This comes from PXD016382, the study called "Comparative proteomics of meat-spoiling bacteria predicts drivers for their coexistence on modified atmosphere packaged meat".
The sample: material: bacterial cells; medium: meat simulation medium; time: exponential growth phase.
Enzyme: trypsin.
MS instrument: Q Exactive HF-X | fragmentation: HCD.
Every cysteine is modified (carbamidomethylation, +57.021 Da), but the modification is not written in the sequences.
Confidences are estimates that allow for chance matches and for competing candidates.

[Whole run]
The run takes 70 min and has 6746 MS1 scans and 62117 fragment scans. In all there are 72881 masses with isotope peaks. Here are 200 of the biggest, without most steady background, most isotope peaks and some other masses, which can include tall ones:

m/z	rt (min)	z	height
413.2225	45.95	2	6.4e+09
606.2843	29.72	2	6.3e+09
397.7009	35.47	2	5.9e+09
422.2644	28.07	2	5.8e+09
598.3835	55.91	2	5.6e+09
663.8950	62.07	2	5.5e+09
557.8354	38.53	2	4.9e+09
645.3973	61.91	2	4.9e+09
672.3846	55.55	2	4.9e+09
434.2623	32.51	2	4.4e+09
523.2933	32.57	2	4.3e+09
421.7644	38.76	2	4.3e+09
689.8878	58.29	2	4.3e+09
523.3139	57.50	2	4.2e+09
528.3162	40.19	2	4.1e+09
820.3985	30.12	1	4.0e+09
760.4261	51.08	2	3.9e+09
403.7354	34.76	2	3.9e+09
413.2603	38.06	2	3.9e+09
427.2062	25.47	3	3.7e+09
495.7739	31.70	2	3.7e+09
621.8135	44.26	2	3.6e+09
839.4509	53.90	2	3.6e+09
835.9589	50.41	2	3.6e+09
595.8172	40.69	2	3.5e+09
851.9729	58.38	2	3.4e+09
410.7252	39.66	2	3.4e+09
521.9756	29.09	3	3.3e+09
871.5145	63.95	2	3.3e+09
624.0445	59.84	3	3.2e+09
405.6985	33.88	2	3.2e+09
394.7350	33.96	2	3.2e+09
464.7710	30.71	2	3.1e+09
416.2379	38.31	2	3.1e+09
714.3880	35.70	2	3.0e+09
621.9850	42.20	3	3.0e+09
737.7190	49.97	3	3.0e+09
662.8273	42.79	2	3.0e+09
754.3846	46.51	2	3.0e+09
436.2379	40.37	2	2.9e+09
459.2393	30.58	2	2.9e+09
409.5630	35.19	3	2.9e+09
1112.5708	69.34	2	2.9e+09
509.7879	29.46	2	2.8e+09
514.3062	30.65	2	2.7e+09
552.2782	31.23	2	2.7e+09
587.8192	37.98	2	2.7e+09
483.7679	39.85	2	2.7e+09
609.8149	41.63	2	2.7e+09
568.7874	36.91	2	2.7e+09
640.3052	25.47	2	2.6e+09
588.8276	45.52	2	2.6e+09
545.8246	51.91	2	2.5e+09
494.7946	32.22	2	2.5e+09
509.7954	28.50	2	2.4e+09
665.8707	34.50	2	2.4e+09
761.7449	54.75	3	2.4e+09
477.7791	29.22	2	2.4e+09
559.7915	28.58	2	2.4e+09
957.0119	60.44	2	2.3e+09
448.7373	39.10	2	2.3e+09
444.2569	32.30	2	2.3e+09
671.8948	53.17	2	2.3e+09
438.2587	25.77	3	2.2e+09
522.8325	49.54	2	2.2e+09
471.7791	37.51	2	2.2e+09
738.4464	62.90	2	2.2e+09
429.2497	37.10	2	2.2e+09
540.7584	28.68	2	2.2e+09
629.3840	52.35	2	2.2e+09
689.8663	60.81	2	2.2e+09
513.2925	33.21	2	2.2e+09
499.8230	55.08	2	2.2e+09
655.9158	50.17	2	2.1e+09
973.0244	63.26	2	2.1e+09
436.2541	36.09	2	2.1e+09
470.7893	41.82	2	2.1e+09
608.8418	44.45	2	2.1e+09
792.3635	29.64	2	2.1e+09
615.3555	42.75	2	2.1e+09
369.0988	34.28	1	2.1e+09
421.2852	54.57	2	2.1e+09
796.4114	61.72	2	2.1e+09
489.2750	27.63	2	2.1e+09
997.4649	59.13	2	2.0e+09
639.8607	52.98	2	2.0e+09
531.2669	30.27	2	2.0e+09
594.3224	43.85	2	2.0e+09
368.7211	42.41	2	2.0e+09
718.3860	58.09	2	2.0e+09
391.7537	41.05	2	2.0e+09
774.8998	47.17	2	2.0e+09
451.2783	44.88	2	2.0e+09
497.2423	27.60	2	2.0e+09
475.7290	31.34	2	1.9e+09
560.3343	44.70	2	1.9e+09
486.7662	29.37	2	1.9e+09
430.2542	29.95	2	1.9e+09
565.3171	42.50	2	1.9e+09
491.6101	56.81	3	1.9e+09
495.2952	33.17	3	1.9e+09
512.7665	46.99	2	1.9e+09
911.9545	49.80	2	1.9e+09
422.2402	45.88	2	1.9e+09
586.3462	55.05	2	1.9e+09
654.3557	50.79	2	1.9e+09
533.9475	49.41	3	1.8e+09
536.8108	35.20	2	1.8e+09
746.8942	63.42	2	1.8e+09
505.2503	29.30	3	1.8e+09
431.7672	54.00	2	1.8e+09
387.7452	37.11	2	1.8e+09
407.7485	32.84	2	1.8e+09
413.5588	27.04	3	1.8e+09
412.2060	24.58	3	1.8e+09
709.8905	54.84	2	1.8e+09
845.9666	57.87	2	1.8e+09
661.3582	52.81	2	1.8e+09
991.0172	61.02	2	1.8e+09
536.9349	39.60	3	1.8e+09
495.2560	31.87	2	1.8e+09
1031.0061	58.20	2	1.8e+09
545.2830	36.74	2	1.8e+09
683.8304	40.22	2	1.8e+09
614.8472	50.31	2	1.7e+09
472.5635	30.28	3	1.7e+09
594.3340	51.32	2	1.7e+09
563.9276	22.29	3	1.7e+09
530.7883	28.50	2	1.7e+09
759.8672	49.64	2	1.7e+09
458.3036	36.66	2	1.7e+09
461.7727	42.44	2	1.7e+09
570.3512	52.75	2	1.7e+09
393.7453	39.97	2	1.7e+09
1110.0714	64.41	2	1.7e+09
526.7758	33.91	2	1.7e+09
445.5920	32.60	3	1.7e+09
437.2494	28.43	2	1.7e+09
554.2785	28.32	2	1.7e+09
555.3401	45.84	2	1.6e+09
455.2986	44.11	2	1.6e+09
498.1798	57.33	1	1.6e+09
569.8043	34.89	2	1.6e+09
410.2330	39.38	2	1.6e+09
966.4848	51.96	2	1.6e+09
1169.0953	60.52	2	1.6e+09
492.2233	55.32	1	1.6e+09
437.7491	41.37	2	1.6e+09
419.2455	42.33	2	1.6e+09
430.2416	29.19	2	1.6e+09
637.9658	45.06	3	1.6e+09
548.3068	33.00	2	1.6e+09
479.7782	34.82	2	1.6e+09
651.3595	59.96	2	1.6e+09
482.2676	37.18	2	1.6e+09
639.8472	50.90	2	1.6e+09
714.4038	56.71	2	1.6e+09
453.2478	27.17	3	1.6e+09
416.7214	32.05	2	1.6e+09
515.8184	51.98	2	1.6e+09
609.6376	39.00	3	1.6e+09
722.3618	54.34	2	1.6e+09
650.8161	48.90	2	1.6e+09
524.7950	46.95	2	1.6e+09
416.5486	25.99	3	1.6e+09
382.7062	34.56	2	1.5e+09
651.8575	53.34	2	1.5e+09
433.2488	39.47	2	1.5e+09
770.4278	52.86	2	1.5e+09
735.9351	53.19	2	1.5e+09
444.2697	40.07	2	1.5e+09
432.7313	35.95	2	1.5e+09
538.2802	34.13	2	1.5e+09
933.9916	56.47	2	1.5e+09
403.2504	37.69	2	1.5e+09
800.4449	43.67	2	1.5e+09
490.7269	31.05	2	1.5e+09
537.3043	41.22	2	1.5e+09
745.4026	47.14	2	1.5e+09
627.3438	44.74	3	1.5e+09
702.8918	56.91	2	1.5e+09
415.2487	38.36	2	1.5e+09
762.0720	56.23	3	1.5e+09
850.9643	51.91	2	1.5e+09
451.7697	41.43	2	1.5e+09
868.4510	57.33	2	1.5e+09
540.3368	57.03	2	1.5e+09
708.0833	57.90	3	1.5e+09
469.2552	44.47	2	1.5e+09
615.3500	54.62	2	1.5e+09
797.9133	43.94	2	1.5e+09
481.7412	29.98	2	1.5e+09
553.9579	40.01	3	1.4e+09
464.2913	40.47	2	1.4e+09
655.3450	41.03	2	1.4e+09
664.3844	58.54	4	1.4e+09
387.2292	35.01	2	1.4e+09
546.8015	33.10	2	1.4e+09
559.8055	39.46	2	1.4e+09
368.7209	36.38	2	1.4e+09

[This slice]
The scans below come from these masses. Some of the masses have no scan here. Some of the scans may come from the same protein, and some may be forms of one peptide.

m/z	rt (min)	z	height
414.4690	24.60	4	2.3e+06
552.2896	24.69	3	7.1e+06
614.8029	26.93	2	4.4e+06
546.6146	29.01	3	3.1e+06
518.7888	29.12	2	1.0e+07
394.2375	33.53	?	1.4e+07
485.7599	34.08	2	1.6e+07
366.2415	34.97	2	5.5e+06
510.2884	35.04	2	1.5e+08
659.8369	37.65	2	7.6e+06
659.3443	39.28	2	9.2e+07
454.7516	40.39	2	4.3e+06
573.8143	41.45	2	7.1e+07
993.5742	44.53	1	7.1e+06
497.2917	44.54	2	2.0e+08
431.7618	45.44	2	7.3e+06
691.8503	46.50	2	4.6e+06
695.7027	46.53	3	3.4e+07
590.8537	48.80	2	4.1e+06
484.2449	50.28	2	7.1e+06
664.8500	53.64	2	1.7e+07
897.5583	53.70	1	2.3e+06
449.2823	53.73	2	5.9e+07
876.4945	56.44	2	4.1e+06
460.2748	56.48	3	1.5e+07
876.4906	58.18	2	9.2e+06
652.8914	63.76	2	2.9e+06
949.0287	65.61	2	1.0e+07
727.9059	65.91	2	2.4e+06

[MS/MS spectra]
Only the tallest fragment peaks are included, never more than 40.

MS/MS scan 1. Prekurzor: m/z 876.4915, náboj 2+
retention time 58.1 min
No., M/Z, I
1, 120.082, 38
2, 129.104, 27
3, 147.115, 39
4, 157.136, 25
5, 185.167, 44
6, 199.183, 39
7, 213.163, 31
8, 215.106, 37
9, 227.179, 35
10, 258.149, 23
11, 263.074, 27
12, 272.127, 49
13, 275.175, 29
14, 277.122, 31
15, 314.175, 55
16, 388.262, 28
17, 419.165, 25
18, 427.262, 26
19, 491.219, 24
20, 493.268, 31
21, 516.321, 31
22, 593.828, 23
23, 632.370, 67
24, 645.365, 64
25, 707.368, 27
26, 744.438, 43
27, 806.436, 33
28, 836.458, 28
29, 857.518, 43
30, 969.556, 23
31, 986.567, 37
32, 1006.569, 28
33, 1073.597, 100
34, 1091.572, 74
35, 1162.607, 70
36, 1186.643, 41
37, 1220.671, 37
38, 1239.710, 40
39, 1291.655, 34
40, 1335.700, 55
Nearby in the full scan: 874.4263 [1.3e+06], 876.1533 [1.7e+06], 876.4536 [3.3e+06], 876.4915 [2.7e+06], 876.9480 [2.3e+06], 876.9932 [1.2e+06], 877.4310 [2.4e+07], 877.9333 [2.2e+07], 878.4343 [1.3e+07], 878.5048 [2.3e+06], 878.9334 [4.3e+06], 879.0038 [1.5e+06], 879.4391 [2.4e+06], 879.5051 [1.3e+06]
What it could be:
  IIPSSM[+15.9949]LTIYTQIQK	0.15
  LVGQDPIVEQILANN[+0.9840]K	0.10
What each peak is under the best match: 147.12 = y1, 275.18 = y2, 388.26 = y3, 516.32 = y4, 227.18 = b2, 129.10 = y1-H2O, 258.15 = y2-NH3, 199.18 = a2

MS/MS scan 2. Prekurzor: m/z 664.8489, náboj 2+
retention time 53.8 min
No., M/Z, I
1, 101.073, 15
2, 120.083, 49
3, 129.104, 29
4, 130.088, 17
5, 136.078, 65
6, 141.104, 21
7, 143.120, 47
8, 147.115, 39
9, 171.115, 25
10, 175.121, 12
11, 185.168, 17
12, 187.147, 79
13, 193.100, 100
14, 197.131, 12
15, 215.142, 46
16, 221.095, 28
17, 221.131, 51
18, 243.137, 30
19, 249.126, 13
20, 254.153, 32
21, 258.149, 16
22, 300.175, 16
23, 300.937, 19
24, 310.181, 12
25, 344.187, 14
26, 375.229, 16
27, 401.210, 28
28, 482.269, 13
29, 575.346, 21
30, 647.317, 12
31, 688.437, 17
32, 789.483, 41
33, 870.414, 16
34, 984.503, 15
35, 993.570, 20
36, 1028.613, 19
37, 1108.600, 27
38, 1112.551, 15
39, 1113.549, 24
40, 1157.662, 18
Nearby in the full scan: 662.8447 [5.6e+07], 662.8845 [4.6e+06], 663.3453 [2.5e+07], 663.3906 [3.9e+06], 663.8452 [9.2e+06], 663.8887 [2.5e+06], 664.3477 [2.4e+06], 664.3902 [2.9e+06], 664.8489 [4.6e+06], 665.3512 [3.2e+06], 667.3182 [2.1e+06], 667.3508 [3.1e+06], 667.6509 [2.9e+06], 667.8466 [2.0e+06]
What it could be:
  GYDGFTISIVEK	0.99
What each peak is: 147.12 = y1, 375.23 = y3, 575.35 = y5, 688.44 = y6, 789.48 = y7, 993.57 = y9, 1108.60 = y10, 221.10 = b2, 129.10 = y1-H2O, 130.09 = y1-NH3, 258.15 = y2-H2O, 193.10 = a2, 187.15 = TI-CO internal, 197.13 = TI-H2O internal, 215.14 = TI internal, 221.13 = FT-CO internal, 249.13 = FT internal, 120.08 = imm F, 136.08 = imm Y

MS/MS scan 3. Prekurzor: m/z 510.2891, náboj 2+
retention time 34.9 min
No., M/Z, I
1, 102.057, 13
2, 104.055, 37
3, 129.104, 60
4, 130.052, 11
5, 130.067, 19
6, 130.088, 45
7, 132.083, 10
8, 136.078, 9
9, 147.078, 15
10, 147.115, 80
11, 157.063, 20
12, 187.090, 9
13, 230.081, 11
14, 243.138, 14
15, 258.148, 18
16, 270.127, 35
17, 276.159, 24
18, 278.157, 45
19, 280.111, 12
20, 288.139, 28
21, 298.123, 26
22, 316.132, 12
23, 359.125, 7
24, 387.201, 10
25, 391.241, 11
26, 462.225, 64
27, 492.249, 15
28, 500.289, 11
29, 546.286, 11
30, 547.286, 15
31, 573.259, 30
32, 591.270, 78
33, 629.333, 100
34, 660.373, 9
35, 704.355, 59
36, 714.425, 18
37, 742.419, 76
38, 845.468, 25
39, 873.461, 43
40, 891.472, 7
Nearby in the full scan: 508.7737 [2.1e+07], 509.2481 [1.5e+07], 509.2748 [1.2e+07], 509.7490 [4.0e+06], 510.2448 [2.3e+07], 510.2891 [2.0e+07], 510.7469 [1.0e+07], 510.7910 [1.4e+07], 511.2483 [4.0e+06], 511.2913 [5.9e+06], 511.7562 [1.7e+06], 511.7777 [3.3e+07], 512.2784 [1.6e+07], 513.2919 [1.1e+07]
What it could be:
  RTEIEIMK	0.99
What each peak is: 147.12 = y1, 278.16 = y2, 391.24 = y3, 387.20 = b3, 500.29 = b4, 629.33 = b5, 742.42 = b6, 873.46 = b7, 129.10 = y1-H2O, 130.09 = y1-NH3, 714.43 = a6, 845.47 = a7, 243.14 = EI internal, 102.06 = imm E, 104.06 = imm M

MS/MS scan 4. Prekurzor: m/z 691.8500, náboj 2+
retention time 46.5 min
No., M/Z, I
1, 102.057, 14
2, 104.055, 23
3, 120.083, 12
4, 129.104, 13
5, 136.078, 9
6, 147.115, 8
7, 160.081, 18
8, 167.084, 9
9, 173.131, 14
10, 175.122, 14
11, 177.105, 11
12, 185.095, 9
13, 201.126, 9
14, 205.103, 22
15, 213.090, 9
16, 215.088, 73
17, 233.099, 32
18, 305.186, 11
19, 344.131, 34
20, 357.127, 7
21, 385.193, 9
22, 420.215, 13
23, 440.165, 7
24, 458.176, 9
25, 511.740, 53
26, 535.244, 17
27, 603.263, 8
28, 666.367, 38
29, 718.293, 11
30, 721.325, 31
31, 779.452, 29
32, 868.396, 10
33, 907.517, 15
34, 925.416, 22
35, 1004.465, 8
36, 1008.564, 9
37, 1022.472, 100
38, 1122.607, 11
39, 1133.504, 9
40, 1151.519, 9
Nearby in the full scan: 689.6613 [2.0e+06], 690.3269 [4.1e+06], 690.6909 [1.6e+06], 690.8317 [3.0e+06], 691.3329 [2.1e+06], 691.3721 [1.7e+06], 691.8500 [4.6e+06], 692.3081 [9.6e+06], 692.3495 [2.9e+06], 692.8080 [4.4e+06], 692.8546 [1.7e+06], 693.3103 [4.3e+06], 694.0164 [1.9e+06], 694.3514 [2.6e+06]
What it could be:
  EMNTQISQYIR	0.99
What each peak is: 175.12 = y1, 666.37 = y5, 779.45 = y6, 907.52 = y7, 1008.56 = y8, 1122.61 = y9, 357.13 = b3-H2O, 458.18 = b4-H2O, 102.06 = a1, 233.10 = a2, 104.06 = imm M, 136.08 = imm Y
Probably mixed in: MTEPGFWDDGTK/2 at m/z 692.31, with 147.12 = y1, 305.19 = y3, 420.22 = y4, 535.24 = y5, 721.33 = y6, 868.40 = y7, 925.42 = y8, 1022.47 = y9, 1151.52 = y10

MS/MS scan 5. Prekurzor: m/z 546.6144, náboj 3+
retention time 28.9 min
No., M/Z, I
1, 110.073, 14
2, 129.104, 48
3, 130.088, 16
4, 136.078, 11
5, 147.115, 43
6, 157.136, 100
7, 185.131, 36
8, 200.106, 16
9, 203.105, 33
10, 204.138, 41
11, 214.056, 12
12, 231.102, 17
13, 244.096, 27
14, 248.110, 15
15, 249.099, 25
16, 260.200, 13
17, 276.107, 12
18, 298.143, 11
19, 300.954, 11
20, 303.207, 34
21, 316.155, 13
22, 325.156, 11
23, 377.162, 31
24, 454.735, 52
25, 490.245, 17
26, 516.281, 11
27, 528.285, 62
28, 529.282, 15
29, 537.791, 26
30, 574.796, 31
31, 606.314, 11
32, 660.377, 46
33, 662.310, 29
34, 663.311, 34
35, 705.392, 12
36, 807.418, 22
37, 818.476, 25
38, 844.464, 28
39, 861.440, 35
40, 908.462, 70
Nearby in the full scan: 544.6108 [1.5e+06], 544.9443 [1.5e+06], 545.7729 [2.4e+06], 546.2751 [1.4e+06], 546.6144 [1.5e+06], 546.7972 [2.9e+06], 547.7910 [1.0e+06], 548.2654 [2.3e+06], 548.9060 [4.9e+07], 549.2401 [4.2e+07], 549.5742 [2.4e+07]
What it could be:
  [-17.0265]-QHQLPPHDVSPSQGK	0.90
What each peak is: 147.12 = y1, 204.14 = y2, 516.28 = y5, 574.80 = y11++, 249.10 = b2, 377.16 = b3, 490.25 = b4, 129.10 = y1-H2O, 130.09 = y1-NH3, 110.07 = imm H

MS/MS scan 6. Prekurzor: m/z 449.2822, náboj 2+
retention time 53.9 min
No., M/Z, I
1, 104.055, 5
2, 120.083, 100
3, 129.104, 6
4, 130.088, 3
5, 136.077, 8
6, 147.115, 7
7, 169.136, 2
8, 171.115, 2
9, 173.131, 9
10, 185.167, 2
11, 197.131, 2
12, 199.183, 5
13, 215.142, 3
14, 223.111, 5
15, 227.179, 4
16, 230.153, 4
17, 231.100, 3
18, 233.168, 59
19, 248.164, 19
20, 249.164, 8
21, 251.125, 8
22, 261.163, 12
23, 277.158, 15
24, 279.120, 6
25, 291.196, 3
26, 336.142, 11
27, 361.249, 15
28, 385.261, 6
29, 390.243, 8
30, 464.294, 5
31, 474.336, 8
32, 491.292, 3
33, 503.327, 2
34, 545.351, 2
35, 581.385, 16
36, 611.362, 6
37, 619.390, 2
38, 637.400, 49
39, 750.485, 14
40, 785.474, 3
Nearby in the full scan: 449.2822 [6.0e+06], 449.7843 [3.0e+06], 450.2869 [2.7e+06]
What it could be:
  FLYLLTK	0.99
What each peak is: 147.12 = y1, 248.16 = y2, 361.25 = y3, 474.34 = y4, 637.40 = y5, 750.49 = y6, 261.16 = b2, 129.10 = y1-H2O, 130.09 = y1-NH3, 230.15 = y2-H2O, 619.39 = y5-H2O, 233.17 = a2, 197.13 = LT-H2O internal, 199.18 = LL-CO internal, 215.14 = LT internal, 227.18 = LL internal, 249.16 = LY-CO internal, 277.16 = LY internal, 390.24 = LYL internal, 491.29 = YLLT internal, 503.33 = LYLL internal, 120.08 = imm F, 136.08 = imm Y
Probably mixed in: LGFPVPIR/2 at m/z 449.79, with 171.12 = b2, 385.26 = y3, 581.39 = y5, 611.36 = b6, 785.47 = y7

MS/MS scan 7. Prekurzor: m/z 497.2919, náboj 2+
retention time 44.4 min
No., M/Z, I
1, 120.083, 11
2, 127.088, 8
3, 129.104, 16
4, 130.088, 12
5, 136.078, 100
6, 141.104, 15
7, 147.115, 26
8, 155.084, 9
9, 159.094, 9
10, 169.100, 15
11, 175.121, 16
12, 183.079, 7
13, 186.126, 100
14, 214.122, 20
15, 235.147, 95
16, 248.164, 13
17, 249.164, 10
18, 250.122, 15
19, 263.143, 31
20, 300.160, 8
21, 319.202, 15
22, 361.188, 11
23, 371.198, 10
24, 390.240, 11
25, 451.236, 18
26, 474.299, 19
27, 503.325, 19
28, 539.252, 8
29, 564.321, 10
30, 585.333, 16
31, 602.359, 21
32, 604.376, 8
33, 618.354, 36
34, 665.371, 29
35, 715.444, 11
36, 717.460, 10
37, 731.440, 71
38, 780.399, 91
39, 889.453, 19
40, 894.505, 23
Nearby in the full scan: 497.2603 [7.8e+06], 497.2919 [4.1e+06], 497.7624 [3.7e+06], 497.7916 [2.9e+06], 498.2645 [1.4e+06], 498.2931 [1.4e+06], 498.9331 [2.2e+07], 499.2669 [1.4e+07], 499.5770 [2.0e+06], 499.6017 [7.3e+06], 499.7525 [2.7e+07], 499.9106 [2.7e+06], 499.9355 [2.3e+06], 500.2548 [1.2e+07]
What it could be:
  VYIDLAATK	0.99
What each peak is: 147.12 = y1, 248.16 = y2, 319.20 = y3, 390.24 = y4, 503.33 = y5, 618.35 = y6, 731.44 = y7, 894.51 = y8, 263.14 = b2, 129.10 = y1-H2O, 130.09 = y1-NH3, 235.15 = a2, 300.16 = DLA internal, 371.20 = DLAA internal, 136.08 = imm Y
Probably mixed in: NVDTIFER/2 at m/z 497.26, with 175.12 = y1, 214.12 = b2, 451.24 = y3, 564.32 = y4, 665.37 = y5, 780.40 = y6

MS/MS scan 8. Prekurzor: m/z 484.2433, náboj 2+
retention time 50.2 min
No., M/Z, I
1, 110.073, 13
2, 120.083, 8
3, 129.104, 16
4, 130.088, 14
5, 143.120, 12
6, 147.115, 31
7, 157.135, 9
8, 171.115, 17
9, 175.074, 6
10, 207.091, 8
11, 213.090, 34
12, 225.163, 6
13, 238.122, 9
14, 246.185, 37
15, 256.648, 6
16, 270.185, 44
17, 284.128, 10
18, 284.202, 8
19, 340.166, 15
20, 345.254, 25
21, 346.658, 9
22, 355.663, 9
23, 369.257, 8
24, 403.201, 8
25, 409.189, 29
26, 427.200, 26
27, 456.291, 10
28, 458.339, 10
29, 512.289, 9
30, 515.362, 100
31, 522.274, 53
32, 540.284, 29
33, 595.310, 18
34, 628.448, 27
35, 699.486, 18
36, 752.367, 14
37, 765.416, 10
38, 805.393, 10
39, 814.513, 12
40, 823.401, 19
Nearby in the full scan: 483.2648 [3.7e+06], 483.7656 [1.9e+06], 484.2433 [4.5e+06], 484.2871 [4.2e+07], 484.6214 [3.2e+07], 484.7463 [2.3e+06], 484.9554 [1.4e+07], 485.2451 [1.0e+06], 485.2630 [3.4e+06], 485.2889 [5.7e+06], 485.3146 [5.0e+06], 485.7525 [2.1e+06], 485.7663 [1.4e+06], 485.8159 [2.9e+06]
What it could be:
  DSGLCFLR	0.90
What each peak is: 595.31 = y4, 765.42 = y6, 175.07 = a2, 120.08 = imm F

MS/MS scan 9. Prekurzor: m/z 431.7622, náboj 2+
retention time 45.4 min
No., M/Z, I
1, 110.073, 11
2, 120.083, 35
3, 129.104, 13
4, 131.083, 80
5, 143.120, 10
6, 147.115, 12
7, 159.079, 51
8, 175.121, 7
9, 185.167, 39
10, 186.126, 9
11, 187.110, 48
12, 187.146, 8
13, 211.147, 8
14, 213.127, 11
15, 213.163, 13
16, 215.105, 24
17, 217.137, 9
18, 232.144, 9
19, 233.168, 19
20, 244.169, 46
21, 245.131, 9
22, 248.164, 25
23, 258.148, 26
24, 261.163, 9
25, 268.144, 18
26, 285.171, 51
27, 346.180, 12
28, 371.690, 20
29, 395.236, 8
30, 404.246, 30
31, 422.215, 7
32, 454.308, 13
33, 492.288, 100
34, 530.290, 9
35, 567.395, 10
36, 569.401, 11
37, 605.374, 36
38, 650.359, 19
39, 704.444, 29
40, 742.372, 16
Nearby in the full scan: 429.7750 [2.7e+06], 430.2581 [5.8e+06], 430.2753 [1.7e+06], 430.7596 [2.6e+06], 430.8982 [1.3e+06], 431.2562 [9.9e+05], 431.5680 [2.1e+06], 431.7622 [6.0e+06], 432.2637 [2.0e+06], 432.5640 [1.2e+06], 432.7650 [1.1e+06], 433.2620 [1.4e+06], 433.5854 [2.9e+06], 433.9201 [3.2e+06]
What it could be:
  SAVLPFTK	0.99
What each peak is: 147.12 = y1, 248.16 = y2, 395.24 = y3, 492.29 = y4, 605.37 = y5, 704.44 = y6, 159.08 = b2, 258.15 = b3, 129.10 = y1-H2O, 131.08 = a2, 185.17 = VL-CO internal, 211.15 = LP internal, 213.16 = VL internal, 217.14 = PF-CO internal, 245.13 = PF internal, 346.18 = PFT internal, 120.08 = imm F

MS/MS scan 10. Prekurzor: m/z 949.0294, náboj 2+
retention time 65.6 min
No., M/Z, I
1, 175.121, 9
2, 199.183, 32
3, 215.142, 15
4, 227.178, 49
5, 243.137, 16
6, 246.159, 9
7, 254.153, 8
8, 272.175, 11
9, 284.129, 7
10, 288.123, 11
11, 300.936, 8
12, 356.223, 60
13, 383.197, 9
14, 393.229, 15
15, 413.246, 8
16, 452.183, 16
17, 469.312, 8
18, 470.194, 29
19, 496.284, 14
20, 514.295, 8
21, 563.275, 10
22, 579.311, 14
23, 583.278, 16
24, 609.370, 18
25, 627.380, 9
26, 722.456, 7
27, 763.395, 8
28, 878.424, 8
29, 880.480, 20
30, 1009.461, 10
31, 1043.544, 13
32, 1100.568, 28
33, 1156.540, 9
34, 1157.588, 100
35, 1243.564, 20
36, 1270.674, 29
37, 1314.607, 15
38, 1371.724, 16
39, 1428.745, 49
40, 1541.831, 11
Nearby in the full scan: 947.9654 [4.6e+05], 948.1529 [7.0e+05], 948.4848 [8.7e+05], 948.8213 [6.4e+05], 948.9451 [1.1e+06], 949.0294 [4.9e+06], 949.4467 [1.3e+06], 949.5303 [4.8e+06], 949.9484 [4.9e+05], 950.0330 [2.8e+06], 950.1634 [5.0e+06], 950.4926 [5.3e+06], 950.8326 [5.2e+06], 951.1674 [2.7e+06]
What it could be:
  ILEIGTLGGYSTLWFAR	0.99
What each peak is: 175.12 = y1, 246.16 = y2, 393.23 = y3, 579.31 = y4, 880.48 = y7, 1043.54 = y8, 1100.57 = y9, 1157.59 = y10, 1270.67 = y11, 1371.72 = y12, 1428.75 = y13, 1541.83 = y14, 227.18 = b2, 356.22 = b3, 469.31 = b4, 627.38 = b6, 609.37 = b6-H2O, 722.46 = b7-H2O, 199.18 = a2, 215.14 = TL internal, 243.14 = LE internal, 413.25 = LEIG internal

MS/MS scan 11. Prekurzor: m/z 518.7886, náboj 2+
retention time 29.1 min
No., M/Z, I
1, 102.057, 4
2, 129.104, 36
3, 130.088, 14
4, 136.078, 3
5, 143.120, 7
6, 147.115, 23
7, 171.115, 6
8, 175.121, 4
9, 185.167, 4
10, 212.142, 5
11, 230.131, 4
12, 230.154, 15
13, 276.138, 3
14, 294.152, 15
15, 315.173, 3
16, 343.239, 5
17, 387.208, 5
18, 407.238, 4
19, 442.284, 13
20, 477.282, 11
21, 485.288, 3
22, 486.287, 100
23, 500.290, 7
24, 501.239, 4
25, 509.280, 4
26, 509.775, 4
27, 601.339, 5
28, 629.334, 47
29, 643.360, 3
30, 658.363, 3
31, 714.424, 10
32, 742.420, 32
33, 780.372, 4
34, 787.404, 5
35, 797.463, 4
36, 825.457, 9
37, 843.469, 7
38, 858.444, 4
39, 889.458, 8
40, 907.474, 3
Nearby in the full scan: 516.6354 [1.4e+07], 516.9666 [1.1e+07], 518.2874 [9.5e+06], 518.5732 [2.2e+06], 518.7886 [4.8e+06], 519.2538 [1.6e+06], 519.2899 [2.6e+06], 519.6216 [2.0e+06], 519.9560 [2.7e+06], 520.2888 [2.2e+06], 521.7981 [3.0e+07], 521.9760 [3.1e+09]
What it could be:
  RTEIEIM[+15.9949]K at M+1	0.99
What each peak is: 147.12 = y1, 294.15 = y2, 407.24 = y3, 387.21 = b3, 500.29 = b4, 629.33 = b5, 315.17 = b5++, 742.42 = b6, 889.46 = b7, 129.10 = y1-H2O, 130.09 = y1-NH3, 230.15 = y2-CH4SO, 343.24 = y3-CH4SO, 825.46 = b7-CH4SO, 601.34 = a5, 714.42 = a6, 486.29 = p-CH4SO++, 509.28 = p-H2O++, 509.78 = p-NH3++, 102.06 = imm E

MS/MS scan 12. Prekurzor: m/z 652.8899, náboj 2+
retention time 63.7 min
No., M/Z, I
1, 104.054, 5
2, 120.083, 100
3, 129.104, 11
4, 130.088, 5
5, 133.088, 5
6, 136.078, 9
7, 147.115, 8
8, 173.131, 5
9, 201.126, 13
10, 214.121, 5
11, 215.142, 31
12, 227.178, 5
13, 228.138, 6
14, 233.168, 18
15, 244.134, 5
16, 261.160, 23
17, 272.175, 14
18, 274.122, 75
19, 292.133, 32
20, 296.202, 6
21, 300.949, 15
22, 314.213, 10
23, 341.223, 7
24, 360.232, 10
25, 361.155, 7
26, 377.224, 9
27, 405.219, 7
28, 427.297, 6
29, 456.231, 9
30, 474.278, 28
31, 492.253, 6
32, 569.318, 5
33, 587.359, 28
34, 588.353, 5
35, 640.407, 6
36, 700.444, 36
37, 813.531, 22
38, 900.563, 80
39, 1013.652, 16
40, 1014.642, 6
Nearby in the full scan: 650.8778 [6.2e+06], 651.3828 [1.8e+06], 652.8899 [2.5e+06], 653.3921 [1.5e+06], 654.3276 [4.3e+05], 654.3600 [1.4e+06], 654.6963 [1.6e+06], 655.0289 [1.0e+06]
What it could be:
  GSFISILLNVNK	0.99
What each peak is: 147.12 = y1, 261.16 = y2, 360.23 = y3, 474.28 = y4, 587.36 = y5, 700.44 = y6, 813.53 = y7, 900.56 = y8, 1013.65 = y9, 292.13 = b3, 405.22 = b4, 492.25 = b5, 129.10 = y1-H2O, 130.09 = y1-NH3, 244.13 = y2-NH3, 274.12 = b3-H2O, 377.22 = a4, 173.13 = IS-CO internal, 201.13 = IS internal, 214.12 = NV internal, 227.18 = IL internal, 228.14 = LN internal, 296.20 = ISI-H2O internal, 314.21 = ISI internal, 341.22 = LLN internal, 427.30 = ISIL internal, 120.08 = imm F

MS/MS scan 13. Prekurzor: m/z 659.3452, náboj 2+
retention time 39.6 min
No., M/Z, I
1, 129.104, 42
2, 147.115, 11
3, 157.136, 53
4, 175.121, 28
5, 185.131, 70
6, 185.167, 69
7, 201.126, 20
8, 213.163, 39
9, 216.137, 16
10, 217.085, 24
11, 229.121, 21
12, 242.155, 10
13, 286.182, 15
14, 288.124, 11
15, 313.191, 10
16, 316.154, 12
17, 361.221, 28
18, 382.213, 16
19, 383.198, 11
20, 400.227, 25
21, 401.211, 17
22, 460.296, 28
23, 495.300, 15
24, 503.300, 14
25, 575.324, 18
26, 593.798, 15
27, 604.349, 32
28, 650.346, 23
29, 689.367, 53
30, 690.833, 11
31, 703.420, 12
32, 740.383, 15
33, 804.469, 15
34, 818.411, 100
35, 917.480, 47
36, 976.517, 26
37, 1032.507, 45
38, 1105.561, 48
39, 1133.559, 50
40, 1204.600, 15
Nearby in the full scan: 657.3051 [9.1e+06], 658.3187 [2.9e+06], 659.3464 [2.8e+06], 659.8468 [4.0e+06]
What it could be:
  LATDVENDVSVR	0.99
What each peak is: 175.12 = y1, 361.22 = y3, 460.30 = y4, 575.32 = y5, 689.37 = y6, 818.41 = y7, 917.48 = y8, 1032.51 = y9, 1133.56 = y10, 1204.60 = y11, 185.13 = b2, 286.18 = b3, 401.21 = b4, 593.80 = y11-H2O++, 383.20 = b4-H2O, 157.14 = a2, 650.35 = p-H2O++, 201.13 = VE-CO internal, 217.09 = TD internal, 229.12 = VE internal, 288.12 = ATD internal, 316.15 = TDV internal

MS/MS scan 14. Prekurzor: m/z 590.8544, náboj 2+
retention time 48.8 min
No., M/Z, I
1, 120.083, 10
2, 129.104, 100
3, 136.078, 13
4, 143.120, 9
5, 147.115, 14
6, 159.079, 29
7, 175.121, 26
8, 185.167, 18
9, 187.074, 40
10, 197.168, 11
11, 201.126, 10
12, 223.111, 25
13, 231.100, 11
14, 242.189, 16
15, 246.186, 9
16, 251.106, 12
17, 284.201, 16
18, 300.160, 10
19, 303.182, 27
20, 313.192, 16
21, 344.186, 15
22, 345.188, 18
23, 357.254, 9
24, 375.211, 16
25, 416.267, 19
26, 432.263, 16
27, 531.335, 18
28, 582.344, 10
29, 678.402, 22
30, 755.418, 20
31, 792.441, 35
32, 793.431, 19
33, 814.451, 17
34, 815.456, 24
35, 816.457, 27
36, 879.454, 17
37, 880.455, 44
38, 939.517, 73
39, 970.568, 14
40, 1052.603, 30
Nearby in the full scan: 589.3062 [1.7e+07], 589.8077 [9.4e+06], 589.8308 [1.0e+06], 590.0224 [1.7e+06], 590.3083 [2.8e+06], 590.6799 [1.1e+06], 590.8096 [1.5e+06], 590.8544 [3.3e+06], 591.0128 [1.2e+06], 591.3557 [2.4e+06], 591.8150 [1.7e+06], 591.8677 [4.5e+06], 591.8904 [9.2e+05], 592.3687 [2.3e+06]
What it could be:
  KLFNFVSAVR	0.99
What each peak is: 175.12 = y1, 432.26 = y4, 531.34 = y5, 678.40 = y6, 792.44 = y7, 939.52 = y8, 1052.60 = y9, 242.19 = b2, 582.34 = p-NH3++, 375.21 = LFN internal, 120.08 = imm F

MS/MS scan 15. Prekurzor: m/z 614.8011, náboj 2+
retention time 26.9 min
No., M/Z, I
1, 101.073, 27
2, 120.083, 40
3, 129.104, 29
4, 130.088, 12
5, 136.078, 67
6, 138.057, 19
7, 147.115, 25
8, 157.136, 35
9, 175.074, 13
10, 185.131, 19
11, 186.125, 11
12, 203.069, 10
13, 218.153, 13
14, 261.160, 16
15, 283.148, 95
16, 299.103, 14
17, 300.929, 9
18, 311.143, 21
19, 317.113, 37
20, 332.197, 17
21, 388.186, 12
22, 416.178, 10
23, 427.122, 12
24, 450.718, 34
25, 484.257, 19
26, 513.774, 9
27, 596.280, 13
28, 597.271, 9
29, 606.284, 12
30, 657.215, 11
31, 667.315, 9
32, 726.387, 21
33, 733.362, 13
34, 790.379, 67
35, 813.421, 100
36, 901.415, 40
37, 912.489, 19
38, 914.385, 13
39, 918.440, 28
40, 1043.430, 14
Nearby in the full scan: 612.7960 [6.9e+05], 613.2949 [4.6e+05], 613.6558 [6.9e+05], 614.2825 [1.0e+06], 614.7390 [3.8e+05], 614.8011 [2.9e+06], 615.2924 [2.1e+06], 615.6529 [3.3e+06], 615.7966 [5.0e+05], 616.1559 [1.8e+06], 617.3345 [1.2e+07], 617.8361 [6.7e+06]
What it could be: no confident match

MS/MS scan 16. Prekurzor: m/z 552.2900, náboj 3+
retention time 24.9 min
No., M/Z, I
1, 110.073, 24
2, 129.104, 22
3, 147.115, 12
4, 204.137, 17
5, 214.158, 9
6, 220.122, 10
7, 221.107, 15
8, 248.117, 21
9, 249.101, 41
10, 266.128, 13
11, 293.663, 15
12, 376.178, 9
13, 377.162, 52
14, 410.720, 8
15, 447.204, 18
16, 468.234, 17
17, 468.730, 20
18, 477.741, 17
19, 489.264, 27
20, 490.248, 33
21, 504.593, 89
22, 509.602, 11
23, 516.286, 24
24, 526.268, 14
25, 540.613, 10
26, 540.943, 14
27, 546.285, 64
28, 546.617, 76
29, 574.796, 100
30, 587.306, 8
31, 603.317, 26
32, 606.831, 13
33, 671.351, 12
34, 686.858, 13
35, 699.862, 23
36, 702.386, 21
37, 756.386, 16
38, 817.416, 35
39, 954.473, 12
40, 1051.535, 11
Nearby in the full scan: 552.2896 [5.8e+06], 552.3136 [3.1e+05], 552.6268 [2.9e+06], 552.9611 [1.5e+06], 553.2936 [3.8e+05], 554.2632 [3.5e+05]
Compared with scan 5, this peptide measures about 17.03 Da heavier. Shared peaks include that scan's y1, y2, y5 and y11++. Moved by the same mass: scan 5's b2 to 266.13.
What it could be:
  QHQLPPHDVSPSQGK	0.99
What each peak is: 147.12 = y1, 204.14 = y2, 516.29 = y5, 603.32 = y6, 702.39 = y7, 817.42 = y8, 954.47 = y9, 477.74 = y9++, 1051.54 = y10, 526.27 = y10++, 574.80 = y11++, 509.60 = y14+++, 266.13 = b2, 129.10 = y1-H2O, 686.86 = y13-NH3++, 248.12 = b2-H2O, 249.10 = b2-NH3, 376.18 = b3-H2O, 377.16 = b3-NH3, 489.26 = b4-H2O, 490.25 = b4-NH3, 587.31 = b5-NH3, 293.66 = b5-H2O++, 410.72 = b7-H2O++, 468.23 = b8-H2O++, 468.73 = b8-NH3++, 546.29 = p-H2O+++, 546.62 = p-NH3+++, 447.20 = PPHD internal, 110.07 = imm H

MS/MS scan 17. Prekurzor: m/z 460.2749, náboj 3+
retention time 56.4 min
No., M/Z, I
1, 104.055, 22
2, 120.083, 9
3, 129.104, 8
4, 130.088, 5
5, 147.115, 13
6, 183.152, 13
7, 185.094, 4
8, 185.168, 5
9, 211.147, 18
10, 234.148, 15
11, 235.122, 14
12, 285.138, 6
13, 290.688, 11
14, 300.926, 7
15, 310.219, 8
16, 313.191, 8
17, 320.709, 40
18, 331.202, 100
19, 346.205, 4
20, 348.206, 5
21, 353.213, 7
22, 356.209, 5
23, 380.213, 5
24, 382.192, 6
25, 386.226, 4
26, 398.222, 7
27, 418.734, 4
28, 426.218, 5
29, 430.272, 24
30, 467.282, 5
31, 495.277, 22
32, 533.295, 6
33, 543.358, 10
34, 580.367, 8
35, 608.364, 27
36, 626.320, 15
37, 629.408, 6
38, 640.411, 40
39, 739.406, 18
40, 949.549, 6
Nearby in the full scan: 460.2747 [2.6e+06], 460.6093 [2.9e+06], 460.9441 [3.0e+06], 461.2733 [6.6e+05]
What it could be:
  LPHFLMPLVPSK	0.50
  LPHFIMPLVPSK	0.50
The sequence fits with Ile and with Leu.
What each peak is under the best match: 147.12 = y1, 234.15 = y2, 331.20 = y3, 430.27 = y4, 543.36 = y5, 640.41 = y6, 320.71 = y6++, 386.23 = y7++, 211.15 = b2, 348.21 = b3, 495.28 = b4, 608.36 = b5, 739.41 = b6, 418.73 = b7++, 949.55 = b8, 129.10 = y1-H2O, 130.09 = y1-NH3, 313.19 = y3-H2O, 183.15 = a2, 467.28 = a4, 580.37 = a5, 185.09 = PS internal, 235.12 = PH internal, 285.14 = HF internal, 310.22 = PLV internal, 382.19 = PHF internal, 398.22 = HFL internal, 626.32 = PHFLM internal, 104.06 = imm M, 120.08 = imm F

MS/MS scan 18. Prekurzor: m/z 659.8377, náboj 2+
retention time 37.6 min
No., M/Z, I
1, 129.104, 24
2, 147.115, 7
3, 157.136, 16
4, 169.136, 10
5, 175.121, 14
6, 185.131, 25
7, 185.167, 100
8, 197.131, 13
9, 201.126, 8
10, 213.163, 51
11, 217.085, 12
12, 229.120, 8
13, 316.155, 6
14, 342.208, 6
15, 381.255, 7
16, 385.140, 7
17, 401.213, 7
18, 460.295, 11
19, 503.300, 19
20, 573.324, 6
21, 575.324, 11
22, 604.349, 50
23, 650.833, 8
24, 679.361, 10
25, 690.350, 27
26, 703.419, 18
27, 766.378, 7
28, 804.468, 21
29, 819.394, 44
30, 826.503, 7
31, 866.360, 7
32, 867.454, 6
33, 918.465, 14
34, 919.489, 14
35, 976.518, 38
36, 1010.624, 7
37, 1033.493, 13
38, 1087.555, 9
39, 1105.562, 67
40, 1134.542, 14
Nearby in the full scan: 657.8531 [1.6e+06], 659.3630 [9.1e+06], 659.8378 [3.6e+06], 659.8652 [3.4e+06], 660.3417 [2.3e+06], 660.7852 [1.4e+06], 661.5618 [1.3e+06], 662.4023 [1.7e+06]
Against scan 13, the neutral mass is about 0.99 Da heavier. The peaks in common include scan 13's b2, y1, y4 and y5. Shifted by that mass: that scan's y6 to 690.35, y7 to 819.39, y8 to 918.47, y9 to 1033.49, y10 to 1134.54.
What it could be:
  LATDVEN[+0.9840]DVSVR	0.99
What each peak is: 175.12 = y1, 460.30 = y4, 575.32 = y5, 690.35 = y6, 819.39 = y7, 918.47 = y8, 1033.49 = y9, 1134.54 = y10, 185.13 = b2, 157.14 = a2, 650.83 = p-H2O++, 316.16 = TDV internal

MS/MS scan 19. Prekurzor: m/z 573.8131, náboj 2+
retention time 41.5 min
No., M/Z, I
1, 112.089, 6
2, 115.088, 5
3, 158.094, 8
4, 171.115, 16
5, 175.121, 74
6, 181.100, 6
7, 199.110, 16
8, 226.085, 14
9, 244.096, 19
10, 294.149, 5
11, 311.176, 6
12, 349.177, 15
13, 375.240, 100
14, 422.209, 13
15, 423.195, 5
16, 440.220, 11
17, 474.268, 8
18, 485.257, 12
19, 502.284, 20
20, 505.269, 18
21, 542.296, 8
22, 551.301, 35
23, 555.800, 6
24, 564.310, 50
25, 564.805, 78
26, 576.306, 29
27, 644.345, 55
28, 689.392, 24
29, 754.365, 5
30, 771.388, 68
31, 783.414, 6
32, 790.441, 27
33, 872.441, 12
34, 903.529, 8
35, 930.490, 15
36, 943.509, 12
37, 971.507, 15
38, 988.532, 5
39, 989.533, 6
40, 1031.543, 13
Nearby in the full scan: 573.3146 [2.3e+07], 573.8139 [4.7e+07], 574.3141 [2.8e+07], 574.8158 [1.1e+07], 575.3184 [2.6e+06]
What it could be:
  ENLTLAGVSDK	0.99
What each peak is: 349.18 = y3, 505.27 = y5, 576.31 = y6, 689.39 = y7, 790.44 = y8, 903.53 = y9, 244.10 = b2, 226.09 = b2-H2O, 440.22 = b4-H2O, 564.81 = p-H2O++

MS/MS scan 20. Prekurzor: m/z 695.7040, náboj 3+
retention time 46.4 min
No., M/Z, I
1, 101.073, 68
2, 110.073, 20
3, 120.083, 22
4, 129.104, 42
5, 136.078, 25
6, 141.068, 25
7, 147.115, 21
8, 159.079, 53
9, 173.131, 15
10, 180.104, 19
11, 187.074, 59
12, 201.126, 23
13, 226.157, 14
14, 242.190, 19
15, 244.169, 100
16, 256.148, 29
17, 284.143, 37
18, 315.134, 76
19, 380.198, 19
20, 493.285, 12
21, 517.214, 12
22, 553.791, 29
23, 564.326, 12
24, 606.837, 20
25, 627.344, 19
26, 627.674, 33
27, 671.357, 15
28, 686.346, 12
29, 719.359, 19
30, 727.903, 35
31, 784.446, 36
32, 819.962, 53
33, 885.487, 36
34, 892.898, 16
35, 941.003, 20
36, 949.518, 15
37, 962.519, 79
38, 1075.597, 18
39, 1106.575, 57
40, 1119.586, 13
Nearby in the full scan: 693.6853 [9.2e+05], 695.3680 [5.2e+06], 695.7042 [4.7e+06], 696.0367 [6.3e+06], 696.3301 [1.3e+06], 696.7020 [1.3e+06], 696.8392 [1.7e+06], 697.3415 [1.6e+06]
What it could be: no reliable match

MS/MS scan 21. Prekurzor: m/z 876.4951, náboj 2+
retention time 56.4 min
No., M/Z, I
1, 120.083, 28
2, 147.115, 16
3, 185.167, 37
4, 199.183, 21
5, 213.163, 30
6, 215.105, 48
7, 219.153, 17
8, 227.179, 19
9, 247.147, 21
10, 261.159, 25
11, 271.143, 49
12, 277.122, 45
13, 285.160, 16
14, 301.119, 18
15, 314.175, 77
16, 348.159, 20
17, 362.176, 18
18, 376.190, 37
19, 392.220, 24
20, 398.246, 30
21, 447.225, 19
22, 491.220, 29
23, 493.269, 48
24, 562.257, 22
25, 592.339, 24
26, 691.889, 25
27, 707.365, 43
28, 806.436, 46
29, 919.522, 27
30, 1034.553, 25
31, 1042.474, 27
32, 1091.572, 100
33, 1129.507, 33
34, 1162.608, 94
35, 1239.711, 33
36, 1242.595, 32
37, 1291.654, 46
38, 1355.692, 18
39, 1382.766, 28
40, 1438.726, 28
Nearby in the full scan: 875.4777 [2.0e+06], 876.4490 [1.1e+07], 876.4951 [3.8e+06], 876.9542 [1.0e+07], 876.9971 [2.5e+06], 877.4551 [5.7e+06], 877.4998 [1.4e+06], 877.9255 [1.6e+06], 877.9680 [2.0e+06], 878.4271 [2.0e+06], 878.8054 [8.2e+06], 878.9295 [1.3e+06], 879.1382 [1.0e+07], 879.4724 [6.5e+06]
What it could be:
  LVGQDPIVEQILAN[+0.9840]NK	0.75
  LVGQDPIVEQILANN[+0.9840]K	0.10
The site of the modification is ambiguous.
What each peak is under the best match: 147.12 = y1, 261.16 = y2, 376.19 = y3, 447.23 = y4, 1239.71 = y11, 213.16 = b2, 398.25 = b4, 185.17 = a2

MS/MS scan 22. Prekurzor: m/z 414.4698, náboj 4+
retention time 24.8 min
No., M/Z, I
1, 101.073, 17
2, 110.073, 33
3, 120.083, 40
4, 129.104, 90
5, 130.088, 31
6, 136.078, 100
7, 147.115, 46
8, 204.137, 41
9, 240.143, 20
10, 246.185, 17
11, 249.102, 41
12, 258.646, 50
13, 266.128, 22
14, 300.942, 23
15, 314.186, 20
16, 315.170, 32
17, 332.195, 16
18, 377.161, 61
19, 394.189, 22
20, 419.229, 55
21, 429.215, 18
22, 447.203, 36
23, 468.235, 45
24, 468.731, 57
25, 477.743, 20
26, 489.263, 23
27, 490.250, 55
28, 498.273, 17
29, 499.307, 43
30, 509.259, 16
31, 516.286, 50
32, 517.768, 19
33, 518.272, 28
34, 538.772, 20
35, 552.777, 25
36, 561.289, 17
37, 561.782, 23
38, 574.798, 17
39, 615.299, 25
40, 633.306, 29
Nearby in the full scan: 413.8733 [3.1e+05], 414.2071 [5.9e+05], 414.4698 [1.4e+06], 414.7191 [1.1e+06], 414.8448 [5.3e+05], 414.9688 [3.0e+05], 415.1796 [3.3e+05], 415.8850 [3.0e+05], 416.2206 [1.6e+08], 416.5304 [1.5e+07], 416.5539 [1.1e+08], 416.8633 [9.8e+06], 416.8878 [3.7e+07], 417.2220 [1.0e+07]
Same neutral mass as scan 16, in a different charge state and at about the same time. Recurring here: that scan's b2, y1, y2, y5, y9++ and y11++.
What it could be:
  QHQLPPHDVSPSQGK	0.99
What each peak is: 147.12 = y1, 204.14 = y2, 332.20 = y3, 419.23 = y4, 516.29 = y5, 258.65 = y5++, 477.74 = y9++, 574.80 = y11++, 266.13 = b2, 394.19 = b3, 129.10 = y1-H2O, 130.09 = y1-NH3, 314.19 = y3-H2O, 315.17 = y3-NH3, 498.27 = y5-H2O, 249.10 = b2-NH3, 377.16 = b3-NH3, 489.26 = b4-H2O, 490.25 = b4-NH3, 468.24 = b8-H2O++, 468.73 = b8-NH3++, 517.77 = b9-H2O++, 561.29 = b10-H2O++, 561.78 = b10-NH3++, 101.07 = a1, 447.20 = PPHD internal, 633.31 = PPHDVS internal, 110.07 = imm H

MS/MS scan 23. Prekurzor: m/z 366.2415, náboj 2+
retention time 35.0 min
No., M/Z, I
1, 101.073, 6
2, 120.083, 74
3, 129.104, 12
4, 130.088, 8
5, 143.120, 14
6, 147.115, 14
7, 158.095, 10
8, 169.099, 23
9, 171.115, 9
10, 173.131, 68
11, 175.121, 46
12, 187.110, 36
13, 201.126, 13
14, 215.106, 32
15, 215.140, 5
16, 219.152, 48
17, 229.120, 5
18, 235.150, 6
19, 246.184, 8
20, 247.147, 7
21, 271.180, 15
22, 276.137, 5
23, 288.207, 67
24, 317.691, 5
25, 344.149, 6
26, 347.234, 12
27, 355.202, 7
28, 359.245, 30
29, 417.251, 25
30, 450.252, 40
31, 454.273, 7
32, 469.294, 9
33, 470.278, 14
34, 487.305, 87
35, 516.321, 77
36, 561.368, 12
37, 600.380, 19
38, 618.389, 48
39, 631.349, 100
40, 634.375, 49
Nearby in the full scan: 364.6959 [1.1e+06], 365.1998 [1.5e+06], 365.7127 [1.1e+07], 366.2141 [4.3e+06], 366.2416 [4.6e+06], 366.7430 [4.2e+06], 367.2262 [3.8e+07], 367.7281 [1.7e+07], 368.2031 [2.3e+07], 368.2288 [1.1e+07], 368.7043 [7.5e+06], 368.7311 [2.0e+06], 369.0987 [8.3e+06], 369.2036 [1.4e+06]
What it could be:
  LGTITVK	0.90
What each peak is: 147.12 = y1, 246.18 = y2, 347.23 = y3, 561.37 = y5, 618.39 = y6, 171.12 = b2, 129.10 = y1-H2O, 130.09 = y1-NH3, 600.38 = y6-H2O, 143.12 = a2

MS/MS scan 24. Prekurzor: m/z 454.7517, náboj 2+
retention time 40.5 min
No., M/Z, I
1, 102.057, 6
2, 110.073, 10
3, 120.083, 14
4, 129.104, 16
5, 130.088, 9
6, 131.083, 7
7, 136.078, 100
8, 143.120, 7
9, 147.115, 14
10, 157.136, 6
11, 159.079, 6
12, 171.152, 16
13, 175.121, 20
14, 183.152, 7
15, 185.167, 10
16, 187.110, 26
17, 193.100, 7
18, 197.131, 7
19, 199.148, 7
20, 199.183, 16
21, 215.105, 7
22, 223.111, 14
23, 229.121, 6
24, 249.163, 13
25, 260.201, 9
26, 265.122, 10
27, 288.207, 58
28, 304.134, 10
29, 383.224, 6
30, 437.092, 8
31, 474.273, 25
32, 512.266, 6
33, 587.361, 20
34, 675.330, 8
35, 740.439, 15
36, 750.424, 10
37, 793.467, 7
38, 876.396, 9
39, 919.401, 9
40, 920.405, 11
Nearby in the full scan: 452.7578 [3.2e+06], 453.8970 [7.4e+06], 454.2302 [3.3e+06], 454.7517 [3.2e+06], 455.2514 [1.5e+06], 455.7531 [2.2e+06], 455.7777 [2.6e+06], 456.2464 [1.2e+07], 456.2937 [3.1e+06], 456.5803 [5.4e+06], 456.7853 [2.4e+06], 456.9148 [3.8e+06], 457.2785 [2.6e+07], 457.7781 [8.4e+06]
What it could be:
  ASYIADIR	0.99
What each peak is: 175.12 = y1, 288.21 = y2, 474.27 = y4, 587.36 = y5, 750.42 = y6, 159.08 = b2, 304.13 = b3-H2O, 131.08 = a2, 229.12 = DI internal, 136.08 = imm Y

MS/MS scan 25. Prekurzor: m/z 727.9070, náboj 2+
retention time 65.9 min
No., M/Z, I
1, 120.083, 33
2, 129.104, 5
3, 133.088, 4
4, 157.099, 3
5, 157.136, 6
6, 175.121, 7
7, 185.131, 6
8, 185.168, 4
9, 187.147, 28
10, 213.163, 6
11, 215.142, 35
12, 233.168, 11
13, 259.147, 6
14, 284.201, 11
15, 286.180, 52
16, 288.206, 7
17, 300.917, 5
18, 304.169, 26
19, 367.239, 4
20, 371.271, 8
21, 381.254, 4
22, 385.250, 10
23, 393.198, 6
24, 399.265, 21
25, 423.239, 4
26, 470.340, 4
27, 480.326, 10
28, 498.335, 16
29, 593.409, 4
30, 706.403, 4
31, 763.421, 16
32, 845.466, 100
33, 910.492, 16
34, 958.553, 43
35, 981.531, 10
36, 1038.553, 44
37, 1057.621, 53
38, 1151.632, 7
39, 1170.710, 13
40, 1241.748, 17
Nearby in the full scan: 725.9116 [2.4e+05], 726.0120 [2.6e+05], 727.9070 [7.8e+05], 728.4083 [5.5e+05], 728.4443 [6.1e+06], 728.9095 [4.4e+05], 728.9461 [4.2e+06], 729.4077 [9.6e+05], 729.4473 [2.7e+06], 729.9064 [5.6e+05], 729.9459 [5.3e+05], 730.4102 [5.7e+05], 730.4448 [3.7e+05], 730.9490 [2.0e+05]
What it could be:
  GVFIGAFGSLLSMR	0.99
What each peak is: 175.12 = y1, 393.20 = y3, 706.40 = y6, 763.42 = y7, 910.49 = y8, 981.53 = y9, 1038.55 = y10, 1151.63 = y11, 157.10 = b2, 304.17 = b3, 129.10 = a2, 120.08 = imm F

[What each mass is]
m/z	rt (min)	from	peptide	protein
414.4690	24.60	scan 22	QHQLPPHDVSPSQGK	Methyltransferase (A0A2R8A1X5)
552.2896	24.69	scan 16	QHQLPPHDVSPSQGK	Methyltransferase (A0A2R8A1X5)
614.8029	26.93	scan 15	unassigned	-
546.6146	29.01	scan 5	[-17.0265]-QHQLPPHDVSPSQGK	Methyltransferase (A0A2R8A1X5)
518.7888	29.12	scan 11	RTEIEIM[+15.9949]K at M+1	Cell division protein FtsX (A0A5F0MY83)
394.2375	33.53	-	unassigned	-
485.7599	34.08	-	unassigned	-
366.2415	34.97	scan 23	LGTITVK	recO
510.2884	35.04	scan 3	RTEIEIMK	Cell division protein FtsX (A0A5F0MY83)
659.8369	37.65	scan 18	LATDVEN[+0.9840]DVSVR	Cell division protein FtsX (A0A5F0MY83)
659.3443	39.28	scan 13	LATDVENDVSVR	Cell division protein FtsX (A0A5F0MY83)
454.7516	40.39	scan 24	ASYIADIR	recO
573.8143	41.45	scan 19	ENLTLAGVSDK	Methyltransferase (A0A2R8A1X5)
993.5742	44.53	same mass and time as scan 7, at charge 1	VYIDLAATK	Cell division protein FtsX (A0A5F0MY83)
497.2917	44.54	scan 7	VYIDLAATK	Cell division protein FtsX (A0A5F0MY83)
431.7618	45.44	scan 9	SAVLPFTK	recO
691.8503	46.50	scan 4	EMNTQISQYIR	AI-2E family transporter (A0A2R8A2F4)
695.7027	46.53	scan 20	unassigned	-
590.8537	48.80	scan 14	KLFNFVSAVR	Cell division protein FtsX (A0A5F0MY83)
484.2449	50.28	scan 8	DSGLCFLR	recO
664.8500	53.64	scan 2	GYDGFTISIVEK	Methyltransferase (A0A2R8A1X5)
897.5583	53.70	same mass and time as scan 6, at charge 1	FLYLLTK	Methyltransferase (A0A2R8A1X5)
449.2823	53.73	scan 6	FLYLLTK	Methyltransferase (A0A2R8A1X5)
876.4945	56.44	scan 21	LVGQDPIVEQILAN[+0.9840]NK (site uncertain)	Methyltransferase (A0A2R8A1X5)
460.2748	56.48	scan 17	LPHFLMPLVPSK (I or L uncertain)	AI-2E family transporter (A0A2R8A2F4)
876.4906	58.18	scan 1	IIPSSM[+15.9949]LTIYTQIQK (only a guess)	-
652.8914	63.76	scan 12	GSFISILLNVNK	Cell division protein FtsX (A0A5F0MY83)
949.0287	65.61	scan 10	ILEIGTLGGYSTLWFAR	Methyltransferase (A0A2R8A1X5)
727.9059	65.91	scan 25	GVFIGAFGSLLSMR	Cell division protein FtsX (A0A5F0MY83)

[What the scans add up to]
- Scans 2, 5, 6, 10, 16, 19, 21 and 22: 6 peptides of Methyltransferase (CKN69_02120, A0A2R8A1X5). These scans cover residues 16-53, 60-76, 99-109 and 210-221 of its 221 residues.
- Scans 3, 7, 11, 12, 13, 14, 18 and 25: 6 peptides of Cell division protein FtsX (CKN69_00345, A0A5F0MY83). These scans cover residues 39-71, 159-168, 198-205 and 277-290 of its 295 residues.
- Scans 4 and 17: 2 peptides of AI-2E family transporter (CKN69_05645, A0A2R8A2F4). These scans cover residues 209-220 and 231-241 of its 400 residues.
- Scans 8, 9, 23 and 24: 4 peptides of DNA repair protein RecO (recO, A0AAW8RA36). These scans cover residues 50-73 and 208-214 of its 262 residues.